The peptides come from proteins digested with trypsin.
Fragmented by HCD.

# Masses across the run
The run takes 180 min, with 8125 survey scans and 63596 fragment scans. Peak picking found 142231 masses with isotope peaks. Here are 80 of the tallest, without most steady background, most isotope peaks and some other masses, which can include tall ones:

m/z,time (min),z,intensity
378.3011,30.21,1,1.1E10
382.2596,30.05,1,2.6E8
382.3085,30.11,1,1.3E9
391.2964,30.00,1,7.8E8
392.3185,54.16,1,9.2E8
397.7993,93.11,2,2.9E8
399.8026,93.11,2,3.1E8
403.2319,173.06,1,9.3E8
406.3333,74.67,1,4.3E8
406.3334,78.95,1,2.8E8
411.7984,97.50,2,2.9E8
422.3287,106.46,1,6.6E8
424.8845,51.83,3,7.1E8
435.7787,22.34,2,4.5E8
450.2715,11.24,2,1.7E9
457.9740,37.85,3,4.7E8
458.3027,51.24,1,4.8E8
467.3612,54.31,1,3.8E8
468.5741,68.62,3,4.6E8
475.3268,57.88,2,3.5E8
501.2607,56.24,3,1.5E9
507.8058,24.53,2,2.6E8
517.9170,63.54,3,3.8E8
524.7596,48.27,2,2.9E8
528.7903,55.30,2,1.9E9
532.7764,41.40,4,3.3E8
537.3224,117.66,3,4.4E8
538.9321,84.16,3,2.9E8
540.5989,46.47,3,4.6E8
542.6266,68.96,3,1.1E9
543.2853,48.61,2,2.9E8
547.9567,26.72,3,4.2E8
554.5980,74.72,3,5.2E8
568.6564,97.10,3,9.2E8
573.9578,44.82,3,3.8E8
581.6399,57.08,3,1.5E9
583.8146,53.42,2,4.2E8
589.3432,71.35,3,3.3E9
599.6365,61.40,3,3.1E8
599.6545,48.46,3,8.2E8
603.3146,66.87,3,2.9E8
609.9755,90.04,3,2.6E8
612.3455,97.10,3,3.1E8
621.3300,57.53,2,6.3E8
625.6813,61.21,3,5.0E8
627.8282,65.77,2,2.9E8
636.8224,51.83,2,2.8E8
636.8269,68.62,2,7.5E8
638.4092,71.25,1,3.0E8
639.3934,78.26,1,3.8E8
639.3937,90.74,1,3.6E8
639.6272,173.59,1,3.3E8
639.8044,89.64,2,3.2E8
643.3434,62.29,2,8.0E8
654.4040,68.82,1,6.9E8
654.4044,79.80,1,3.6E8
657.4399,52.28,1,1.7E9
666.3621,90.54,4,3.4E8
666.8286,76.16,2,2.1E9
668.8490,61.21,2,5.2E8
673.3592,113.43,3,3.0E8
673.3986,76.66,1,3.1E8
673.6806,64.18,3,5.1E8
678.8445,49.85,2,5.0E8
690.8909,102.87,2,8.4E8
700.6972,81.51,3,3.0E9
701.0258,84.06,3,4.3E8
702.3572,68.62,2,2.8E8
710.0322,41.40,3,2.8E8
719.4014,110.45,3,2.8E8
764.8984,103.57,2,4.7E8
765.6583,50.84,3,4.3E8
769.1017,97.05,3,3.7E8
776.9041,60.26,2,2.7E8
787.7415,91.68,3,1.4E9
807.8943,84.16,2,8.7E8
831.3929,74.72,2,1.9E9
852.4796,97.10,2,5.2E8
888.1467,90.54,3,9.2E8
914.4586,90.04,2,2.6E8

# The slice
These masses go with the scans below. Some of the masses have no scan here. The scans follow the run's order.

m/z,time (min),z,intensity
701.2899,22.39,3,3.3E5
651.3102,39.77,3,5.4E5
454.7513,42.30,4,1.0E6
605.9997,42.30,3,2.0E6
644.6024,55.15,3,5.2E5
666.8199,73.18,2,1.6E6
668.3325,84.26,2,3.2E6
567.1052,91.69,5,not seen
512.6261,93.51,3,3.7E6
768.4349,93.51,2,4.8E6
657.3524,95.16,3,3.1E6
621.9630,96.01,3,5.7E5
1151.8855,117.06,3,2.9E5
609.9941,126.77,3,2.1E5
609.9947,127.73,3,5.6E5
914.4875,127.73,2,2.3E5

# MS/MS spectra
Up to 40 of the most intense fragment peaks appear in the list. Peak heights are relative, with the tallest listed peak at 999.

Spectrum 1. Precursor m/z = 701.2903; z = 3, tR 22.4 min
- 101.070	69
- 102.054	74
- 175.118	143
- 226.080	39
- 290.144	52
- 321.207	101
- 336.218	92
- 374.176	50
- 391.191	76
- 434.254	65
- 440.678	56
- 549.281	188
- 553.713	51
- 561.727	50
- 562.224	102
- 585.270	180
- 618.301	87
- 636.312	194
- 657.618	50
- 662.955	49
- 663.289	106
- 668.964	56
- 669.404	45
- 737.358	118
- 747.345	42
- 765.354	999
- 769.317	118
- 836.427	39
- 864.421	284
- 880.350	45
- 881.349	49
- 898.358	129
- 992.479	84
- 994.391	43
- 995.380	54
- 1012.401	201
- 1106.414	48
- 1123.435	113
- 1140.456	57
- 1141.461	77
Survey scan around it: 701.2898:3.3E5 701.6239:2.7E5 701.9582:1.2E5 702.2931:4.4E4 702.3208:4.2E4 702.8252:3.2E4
Leading candidate: (+304.21)-EDSEVQNES(+79.97)DGHTDR
Assignment confidence: confident
Fragment ions:
Imm-Q	101.070
Imm-E	102.054
y1	175.118
y2	290.144
y3	391.191
b1	434.254
b2	549.281
y5	585.270
b3-H2O	618.301
b3	636.312
a4	737.358
b4-H2O	747.345
b4	765.354
y7-H3PO4	769.317
a5	836.427
b5	864.421
y8-H3PO4	898.358
b6	992.479
y9-H3PO4	1012.401
y10-H3PO4	1140.456
y10-H3PO4 M+1	1141.461

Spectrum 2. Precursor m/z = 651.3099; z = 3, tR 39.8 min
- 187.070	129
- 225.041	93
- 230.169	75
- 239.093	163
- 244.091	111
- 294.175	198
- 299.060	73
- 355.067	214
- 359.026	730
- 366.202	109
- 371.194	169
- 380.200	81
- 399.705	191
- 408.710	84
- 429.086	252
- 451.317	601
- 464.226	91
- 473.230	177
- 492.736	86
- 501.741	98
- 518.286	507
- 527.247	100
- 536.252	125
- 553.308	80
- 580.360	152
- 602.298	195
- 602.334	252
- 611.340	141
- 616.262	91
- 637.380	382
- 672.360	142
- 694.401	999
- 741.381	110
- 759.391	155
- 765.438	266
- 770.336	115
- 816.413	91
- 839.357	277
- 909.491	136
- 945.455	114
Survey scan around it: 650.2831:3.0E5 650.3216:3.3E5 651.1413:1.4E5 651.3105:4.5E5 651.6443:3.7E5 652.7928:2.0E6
Leading candidate: (+304.21)-SGS(+79.97)PGSGEGSAGGEK(+304.21)
Assignment confidence: probable
Could also be: (+304.21)-S(+79.97)GSPGSGEGSAGGEK(+304.21) - unlikely
Localization is not certain.
Fragment ions (first sequence):
internal GE	187.070
internal GEG	244.091
y1	451.317
b3-H3PO4	518.286
y2	580.360
b3	616.262
y3	637.380
b5-H3PO4	672.360
y4	694.401
b6-H3PO4	759.391
y5	765.438
b5	770.336
b7-H3PO4	816.413
b6-H2O	839.357
y7	909.491
b8-H3PO4	945.455

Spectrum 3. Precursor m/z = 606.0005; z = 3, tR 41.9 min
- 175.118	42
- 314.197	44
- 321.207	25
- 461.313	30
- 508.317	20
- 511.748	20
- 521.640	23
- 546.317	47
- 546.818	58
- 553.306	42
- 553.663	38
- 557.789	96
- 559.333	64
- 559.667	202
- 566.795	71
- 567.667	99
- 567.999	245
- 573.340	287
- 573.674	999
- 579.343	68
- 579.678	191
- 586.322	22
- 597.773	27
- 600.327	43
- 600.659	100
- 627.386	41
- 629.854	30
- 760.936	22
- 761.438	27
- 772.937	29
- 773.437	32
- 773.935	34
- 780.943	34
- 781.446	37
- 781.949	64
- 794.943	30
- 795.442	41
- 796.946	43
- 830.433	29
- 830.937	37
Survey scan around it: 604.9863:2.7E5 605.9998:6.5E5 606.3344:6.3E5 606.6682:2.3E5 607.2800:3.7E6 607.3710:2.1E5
Leading candidate: (+304.21)-RPS(+79.97)PLATRPPPSR
Assignment confidence: likely
Fragment ions:
y1	175.118
b3-H3PO4^2	314.197
b1	461.313
y10^2	546.317
y10^2 M+1	546.818
y5	553.306
prec-H3PO4^3	573.340
prec-NH3^3	600.327
b3-H3PO4	627.386

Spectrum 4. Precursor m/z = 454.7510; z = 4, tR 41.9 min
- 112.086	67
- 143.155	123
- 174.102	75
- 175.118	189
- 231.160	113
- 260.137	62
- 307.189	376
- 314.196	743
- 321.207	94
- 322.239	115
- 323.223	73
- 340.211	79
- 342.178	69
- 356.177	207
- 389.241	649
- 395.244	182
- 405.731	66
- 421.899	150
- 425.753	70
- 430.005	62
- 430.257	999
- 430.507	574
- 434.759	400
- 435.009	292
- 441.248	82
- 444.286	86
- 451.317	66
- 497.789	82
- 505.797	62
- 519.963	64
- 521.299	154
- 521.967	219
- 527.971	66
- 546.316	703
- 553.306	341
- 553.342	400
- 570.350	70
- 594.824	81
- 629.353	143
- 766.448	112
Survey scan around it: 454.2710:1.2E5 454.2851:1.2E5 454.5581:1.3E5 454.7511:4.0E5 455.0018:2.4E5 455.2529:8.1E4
Leading candidate: (+304.21)-RPS(+79.97)PLATRPPPSR
Assignment confidence: confident
Fragment ions:
Imm-R-NH3	112.086
y1	175.118
b1^2	231.160
b3-H3PO4^2	314.196
y3-NH3	342.178
y7^2	405.731
b8^3	421.899
prec-H3PO4^4	430.257
prec-H3PO4^4 M+1	430.507
y8^2	441.248
y9^2	497.789
y10^2	546.316
y5	553.306
y12-H3PO4^2	629.353

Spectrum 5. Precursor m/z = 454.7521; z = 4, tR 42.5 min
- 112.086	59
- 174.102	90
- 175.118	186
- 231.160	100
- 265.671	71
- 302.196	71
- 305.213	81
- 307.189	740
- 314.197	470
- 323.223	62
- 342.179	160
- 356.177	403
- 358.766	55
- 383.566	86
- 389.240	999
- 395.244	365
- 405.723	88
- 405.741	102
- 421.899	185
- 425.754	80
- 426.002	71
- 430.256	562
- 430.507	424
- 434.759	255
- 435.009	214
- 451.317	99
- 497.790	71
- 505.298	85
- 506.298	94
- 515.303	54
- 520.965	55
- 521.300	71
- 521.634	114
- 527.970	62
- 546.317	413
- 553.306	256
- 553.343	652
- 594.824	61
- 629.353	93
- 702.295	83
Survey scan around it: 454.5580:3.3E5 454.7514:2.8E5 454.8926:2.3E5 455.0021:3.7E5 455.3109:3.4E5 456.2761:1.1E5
The same precursor as scan 4. Recurring here: that scan's b1^2, b8^3, y1, y5, y9^2 and y10^2.
Leading candidate: (+304.21)-RPS(+79.97)PLATRPPPSR
Assignment confidence: likely
Fragment ions:
Imm-R-NH3	112.086
y1	175.118
b1^2	231.160
cleaved tag	305.213
b3-H3PO4^2	314.197
b8^3	421.899
prec-H3PO4^4	430.256
prec-H3PO4^4 M+1	430.507
y9^2	497.790
y10^2	546.317
y5	553.306
y12-H3PO4^2	629.353

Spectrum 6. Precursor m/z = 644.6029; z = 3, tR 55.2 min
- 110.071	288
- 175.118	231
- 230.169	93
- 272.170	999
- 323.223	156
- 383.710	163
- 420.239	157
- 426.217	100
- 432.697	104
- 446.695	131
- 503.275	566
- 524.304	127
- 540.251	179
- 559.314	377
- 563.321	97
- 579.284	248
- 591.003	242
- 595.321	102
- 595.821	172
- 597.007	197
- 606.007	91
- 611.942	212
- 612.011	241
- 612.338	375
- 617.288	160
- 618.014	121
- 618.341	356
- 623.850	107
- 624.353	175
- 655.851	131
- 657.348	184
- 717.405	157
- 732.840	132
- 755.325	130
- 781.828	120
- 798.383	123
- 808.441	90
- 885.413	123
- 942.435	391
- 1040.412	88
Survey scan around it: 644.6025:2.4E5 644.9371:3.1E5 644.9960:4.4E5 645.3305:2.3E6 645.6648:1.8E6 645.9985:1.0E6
Leading candidate: (+304.21)-DT(+79.97)PGHGSGWAET(+79.97)PR
Assignment confidence: confident
Fragment ions:
Imm-H	110.071
y1	175.118
y2	272.170
b1	420.239
b6-H3PO4^2	426.217
b5^2	446.695
b2-H3PO4	503.275
y10-H3PO4^2	540.251
prec-H3PO4^3	611.942
y12-H3PO4^2	617.288
b4-H3PO4	657.348
b4	755.325
b12-H3PO4^2	781.828
y7-H3PO4	798.383
y8-H3PO4	885.413
y9-H3PO4	942.435
y9	1040.412

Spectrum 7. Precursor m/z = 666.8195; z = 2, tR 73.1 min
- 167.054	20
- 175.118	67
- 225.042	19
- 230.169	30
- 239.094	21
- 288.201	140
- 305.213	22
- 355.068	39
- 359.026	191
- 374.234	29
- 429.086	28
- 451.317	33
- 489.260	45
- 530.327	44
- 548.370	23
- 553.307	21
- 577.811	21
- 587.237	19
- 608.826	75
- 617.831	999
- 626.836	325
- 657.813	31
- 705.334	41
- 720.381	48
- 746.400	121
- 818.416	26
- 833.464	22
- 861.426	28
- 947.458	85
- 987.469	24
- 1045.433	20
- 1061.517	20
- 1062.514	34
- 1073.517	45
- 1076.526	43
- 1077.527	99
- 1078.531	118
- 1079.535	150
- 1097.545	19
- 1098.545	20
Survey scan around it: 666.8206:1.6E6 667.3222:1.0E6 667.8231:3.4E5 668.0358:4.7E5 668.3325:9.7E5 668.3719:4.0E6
Leading candidate: (+304.21)-S(+79.97)DSELELR
Assignment confidence: confident
Fragment ions:
y1	175.118
y2	288.201
cleaved tag	305.213
b2-H3PO4	489.260
y4	530.327
b2	587.237
prec-H3PO4^2	617.831
prec-H2O^2	657.813
b4-H3PO4	705.334
y6	746.400
b5-H3PO4	818.416
y7	861.426
b6-H3PO4	947.458
b6	1045.433

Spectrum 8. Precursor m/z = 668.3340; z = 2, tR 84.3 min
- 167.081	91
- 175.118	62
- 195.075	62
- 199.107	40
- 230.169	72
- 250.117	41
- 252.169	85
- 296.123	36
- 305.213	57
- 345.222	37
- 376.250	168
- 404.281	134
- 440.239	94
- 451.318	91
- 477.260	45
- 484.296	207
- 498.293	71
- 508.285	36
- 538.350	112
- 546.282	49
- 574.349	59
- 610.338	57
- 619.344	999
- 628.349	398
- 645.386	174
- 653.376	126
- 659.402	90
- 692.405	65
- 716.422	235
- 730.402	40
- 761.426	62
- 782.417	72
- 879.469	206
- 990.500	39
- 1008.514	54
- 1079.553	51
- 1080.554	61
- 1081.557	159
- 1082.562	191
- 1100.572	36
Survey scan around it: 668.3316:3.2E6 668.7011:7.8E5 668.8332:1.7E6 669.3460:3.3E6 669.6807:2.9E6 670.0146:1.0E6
Leading candidate: (+304.21)-GDS(+79.97)LAYGLR
Assignment confidence: probable
Fragment ions:
y1	175.118
cleaved tag	305.213
y3	345.222
b2	477.260
y4	508.285
b3-H3PO4	546.282
prec-H3PO4^2	619.344
y6	692.405
b5-H3PO4	730.402
y7-H3PO4	761.426

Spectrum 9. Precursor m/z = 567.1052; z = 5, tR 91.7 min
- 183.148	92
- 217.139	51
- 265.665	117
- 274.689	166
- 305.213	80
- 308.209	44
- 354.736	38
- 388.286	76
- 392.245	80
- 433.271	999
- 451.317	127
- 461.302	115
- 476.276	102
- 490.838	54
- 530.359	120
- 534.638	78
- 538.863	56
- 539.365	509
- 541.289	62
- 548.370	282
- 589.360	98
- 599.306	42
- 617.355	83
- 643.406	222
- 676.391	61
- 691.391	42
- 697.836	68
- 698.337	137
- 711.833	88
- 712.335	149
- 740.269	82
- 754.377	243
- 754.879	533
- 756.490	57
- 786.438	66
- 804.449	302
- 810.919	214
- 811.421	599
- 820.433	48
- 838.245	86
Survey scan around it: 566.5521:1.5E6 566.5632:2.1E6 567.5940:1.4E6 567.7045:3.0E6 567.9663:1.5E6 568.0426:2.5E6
Leading candidate: (+304.21)-NGLSQPS(+79.97)EEEADIPK(+304.21)PK(+304.21)
Assignment confidence: confident
Fragment ions:
y2^2	274.689
cleaved tag	305.213
y1	451.317
b2	476.276
y3^2	490.838
y2-H2O	530.359
y4^2	539.365
y2	548.370
b3	589.360
b4	676.391
b5-H2O	786.438
b5	804.449

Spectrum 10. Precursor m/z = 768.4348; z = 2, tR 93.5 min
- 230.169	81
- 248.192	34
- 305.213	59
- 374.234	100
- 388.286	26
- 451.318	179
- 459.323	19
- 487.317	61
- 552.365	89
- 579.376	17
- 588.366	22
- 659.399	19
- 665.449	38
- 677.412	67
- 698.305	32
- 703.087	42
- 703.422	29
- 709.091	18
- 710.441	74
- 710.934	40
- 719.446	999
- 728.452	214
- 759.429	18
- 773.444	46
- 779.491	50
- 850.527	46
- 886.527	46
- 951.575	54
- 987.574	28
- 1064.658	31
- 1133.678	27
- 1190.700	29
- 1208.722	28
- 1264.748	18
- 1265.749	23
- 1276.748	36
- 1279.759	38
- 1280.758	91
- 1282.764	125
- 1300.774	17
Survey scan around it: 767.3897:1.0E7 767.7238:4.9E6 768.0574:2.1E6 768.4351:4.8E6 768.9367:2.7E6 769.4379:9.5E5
Leading candidate: (+304.21)-S(+79.97)ITANLTK(+304.21)
Assignment confidence: confident
Fragment ions:
cleaved tag	305.213
y1	451.318
b2-H3PO4	487.317
y2	552.365
b3-H3PO4	588.366
b4-H3PO4	659.399
y3	665.449
prec-H3PO4^2	719.446
prec-H2O^2	759.429
b5-H3PO4	773.444
y4	779.491
y5	850.527
b6-H3PO4	886.527
y6	951.575
b7-H3PO4	987.574
y7	1064.658

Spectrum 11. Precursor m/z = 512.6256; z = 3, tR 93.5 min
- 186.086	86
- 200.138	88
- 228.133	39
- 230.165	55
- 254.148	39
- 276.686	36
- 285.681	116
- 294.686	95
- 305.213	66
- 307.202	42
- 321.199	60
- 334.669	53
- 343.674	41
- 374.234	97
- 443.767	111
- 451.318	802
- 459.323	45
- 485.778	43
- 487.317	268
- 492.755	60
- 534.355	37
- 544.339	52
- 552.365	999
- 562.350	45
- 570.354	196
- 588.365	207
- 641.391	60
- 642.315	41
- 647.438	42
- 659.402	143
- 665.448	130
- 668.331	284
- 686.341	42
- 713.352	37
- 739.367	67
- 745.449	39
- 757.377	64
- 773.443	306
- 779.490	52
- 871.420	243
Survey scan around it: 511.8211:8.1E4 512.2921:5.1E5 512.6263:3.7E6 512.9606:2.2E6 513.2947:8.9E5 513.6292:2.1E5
The same neutral mass as scan 10, in a different charge state and at about the same time. The peaks in common include that scan's y1, y2, y3 and y4.
Leading candidate: (+304.21)-S(+79.97)ITANLTK(+304.21)
Assignment confidence: confident
Fragment ions:
internal AN	186.086
internal NL-CO	200.138
internal NL	228.133
y2^2	276.686
cleaved tag	305.213
y1	451.318
b2-H3PO4	487.317
y2-H2O	534.355
y2	552.365
b3-H3PO4	588.365
y3-H2O	647.438
b4-H3PO4	659.402
y3	665.448
b3-H2O	668.331
b3	686.341
b4-H2O	739.367
b4	757.377
b5-H3PO4	773.443
y4	779.490
b5	871.420

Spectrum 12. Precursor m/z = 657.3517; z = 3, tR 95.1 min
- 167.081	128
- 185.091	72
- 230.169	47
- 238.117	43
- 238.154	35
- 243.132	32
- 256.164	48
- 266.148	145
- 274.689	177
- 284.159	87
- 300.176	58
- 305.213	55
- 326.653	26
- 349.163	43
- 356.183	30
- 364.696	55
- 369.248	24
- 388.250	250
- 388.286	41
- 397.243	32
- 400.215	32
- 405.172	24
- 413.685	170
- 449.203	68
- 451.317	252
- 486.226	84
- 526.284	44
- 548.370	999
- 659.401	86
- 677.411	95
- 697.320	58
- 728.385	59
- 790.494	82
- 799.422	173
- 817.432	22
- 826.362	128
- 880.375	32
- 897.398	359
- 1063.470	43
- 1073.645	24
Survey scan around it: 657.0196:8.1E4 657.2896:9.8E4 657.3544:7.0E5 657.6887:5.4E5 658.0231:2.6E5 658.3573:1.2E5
Leading candidate: (+304.21)-T(+79.97)PNEAPSVLEPK(+304.21)
Assignment confidence: confident
Fragment ions:
internal PS-H2O	167.081
internal PS	185.091
internal LE	243.132
internal PSV-H2O	266.148
y2^2	274.689
internal PSV	284.159
cleaved tag	305.213
internal PSVL	397.243
y1	451.317
b1	486.226
internal PSVLE	526.284
y2	548.370
y3-H2O	659.401
y3	677.411
b3	697.320
b4-H3PO4	728.385
y4	790.494
b5-H3PO4	799.422
b4	826.362
b5-NH3	880.375
b5	897.398
b7-H2O	1063.470
y7	1073.645

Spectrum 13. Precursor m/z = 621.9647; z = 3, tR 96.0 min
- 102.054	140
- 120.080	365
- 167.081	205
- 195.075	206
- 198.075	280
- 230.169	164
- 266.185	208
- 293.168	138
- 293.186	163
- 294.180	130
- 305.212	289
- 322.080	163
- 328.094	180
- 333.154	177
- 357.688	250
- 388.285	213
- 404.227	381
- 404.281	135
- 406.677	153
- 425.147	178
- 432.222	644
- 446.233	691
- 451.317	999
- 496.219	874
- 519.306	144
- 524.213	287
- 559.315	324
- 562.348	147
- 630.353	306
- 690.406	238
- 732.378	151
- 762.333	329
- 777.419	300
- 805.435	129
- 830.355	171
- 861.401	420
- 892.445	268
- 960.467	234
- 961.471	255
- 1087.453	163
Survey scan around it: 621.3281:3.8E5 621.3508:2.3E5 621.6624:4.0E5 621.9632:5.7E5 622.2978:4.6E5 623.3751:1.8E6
Leading candidate: (+304.21)-AS(+79.97)GTEAADFALPSSR
Assignment confidence: possible
Could also be: (+304.21)-ASGT(+79.97)EAADFALPSSR - unlikely
Localization is not certain.
Fragment ions (first sequence):
Imm-E	102.054
Imm-F	120.080
cleaved tag	305.212
y4	446.233
y5	559.315
y6	630.353
b5-H3PO4	732.378
y7	777.419
b5	830.355
y8	892.445
b8	1087.453

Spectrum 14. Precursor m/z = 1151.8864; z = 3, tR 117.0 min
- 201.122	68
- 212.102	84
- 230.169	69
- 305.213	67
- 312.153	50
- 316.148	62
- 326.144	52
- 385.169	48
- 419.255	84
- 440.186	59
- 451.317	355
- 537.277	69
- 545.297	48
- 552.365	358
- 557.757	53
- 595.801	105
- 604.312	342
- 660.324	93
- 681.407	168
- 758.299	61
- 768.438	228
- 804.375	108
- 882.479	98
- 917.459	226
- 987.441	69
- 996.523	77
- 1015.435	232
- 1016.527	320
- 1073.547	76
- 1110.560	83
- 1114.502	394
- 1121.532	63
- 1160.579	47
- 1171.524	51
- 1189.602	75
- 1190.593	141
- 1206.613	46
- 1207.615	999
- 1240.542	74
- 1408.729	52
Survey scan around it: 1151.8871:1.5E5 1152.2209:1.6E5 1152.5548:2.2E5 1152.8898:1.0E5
Leading candidate: (+304.21)-NGS(+79.97)DSGLVGSGSSISDLESLPNNNSETK(+304.21)
Assignment confidence: probable
Fragment ions:
internal SI	201.122
internal PN	212.102
cleaved tag	305.213
internal ISD	316.148
internal PNN	326.144
b1	419.255
internal PNNN	440.186
y1	451.317
b3-H3PO4	545.297
y2	552.365
y8-NH3^2	595.801
y8^2	604.312
b4-H3PO4	660.324
y3	681.407
b4	758.299
y4	768.438
b6-H3PO4	804.375
y5	882.479
b7-H3PO4	917.459
a7	987.441
y6	996.523
b7	1015.435
b8-H3PO4	1016.527
b9-H3PO4	1073.547
y7	1110.560
b8	1114.502
b10-H3PO4	1160.579
b9	1171.524
y8-H2O	1189.602
y8-NH3	1190.593
y8	1207.615
b10-H2O	1240.542

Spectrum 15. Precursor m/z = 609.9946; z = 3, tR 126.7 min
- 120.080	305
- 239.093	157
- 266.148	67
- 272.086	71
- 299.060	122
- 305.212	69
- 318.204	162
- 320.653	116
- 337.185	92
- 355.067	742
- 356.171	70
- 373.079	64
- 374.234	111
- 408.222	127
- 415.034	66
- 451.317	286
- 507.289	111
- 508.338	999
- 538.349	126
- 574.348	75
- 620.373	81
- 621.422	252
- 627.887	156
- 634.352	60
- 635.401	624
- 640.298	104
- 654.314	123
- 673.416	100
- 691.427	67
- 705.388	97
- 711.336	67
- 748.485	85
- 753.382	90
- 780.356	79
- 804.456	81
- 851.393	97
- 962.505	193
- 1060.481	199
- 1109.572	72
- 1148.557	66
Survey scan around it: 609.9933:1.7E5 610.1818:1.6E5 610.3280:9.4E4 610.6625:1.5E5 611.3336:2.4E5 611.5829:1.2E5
Leading candidate: (+304.21)-S(+79.97)LSVSSDFLGK(+304.21)
Assignment confidence: probable
Fragment ions:
Imm-F	120.080
cleaved tag	305.212
y1	451.317
y2	508.338
b3-H3PO4	574.348
y3	621.422
b3-H2O	654.314
b4-H3PO4	673.416
b4-H2O	753.382
b7-H3PO4	962.505
b7	1060.481
b8-H3PO4	1109.572

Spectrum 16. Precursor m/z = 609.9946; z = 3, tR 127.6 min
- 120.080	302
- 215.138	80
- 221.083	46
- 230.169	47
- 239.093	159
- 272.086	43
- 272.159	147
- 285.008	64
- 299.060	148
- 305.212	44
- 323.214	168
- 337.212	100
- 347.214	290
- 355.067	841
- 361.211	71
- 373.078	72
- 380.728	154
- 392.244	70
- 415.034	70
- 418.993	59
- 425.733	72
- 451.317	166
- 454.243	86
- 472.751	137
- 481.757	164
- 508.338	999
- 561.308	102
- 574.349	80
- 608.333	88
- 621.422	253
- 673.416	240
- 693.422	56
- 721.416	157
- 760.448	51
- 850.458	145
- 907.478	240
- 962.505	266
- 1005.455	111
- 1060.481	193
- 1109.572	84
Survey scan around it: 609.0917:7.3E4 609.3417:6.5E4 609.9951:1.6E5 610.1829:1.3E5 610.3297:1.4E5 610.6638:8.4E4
The same precursor as scan 15. A modification may sit on another residue here, which would move the fragments between the two sites. The peaks in common include scan 15's b7, y1, y2 and y3.
Leading candidate: (+304.21)-SLS(+79.97)VSSDFLGK(+304.21)
Assignment confidence: probable
Fragment ions:
Imm-F	120.080
cleaved tag	305.212
b1	392.244
y1	451.317
y2	508.338
b3-H3PO4	574.349
y3	621.422
b4-H3PO4	673.416
b5-H3PO4	760.448
b7-H3PO4	962.505
b7	1060.481
b8-H3PO4	1109.572

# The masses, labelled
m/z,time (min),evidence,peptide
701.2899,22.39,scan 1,(+304.21)-EDSEVQNES(+79.97)DGHTDR
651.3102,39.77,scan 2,(+304.21)-SGS(+79.97)PGSGEGSAGGEK(+304.21) (site uncertain)
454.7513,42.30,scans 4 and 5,(+304.21)-RPS(+79.97)PLATRPPPSR
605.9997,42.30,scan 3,(+304.21)-RPS(+79.97)PLATRPPPSR (uncertain)
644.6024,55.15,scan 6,(+304.21)-DT(+79.97)PGHGSGWAET(+79.97)PR
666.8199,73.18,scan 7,(+304.21)-S(+79.97)DSELELR
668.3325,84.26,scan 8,(+304.21)-GDS(+79.97)LAYGLR
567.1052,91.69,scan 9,(+304.21)-NGLSQPS(+79.97)EEEADIPK(+304.21)PK(+304.21)
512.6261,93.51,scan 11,(+304.21)-S(+79.97)ITANLTK(+304.21)
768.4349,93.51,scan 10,(+304.21)-S(+79.97)ITANLTK(+304.21)
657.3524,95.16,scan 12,(+304.21)-T(+79.97)PNEAPSVLEPK(+304.21)
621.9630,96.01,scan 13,(+304.21)-AS(+79.97)GTEAADFALPSSR (site uncertain)
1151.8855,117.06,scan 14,(+304.21)-NGS(+79.97)DSGLVGSGSSISDLESLPNNNSETK(+304.21)
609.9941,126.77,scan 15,(+304.21)-S(+79.97)LSVSSDFLGK(+304.21)
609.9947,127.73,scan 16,(+304.21)-SLS(+79.97)VSSDFLGK(+304.21)
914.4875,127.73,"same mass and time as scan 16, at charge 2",(+304.21)-SLS(+79.97)VSSDFLGK(+304.21)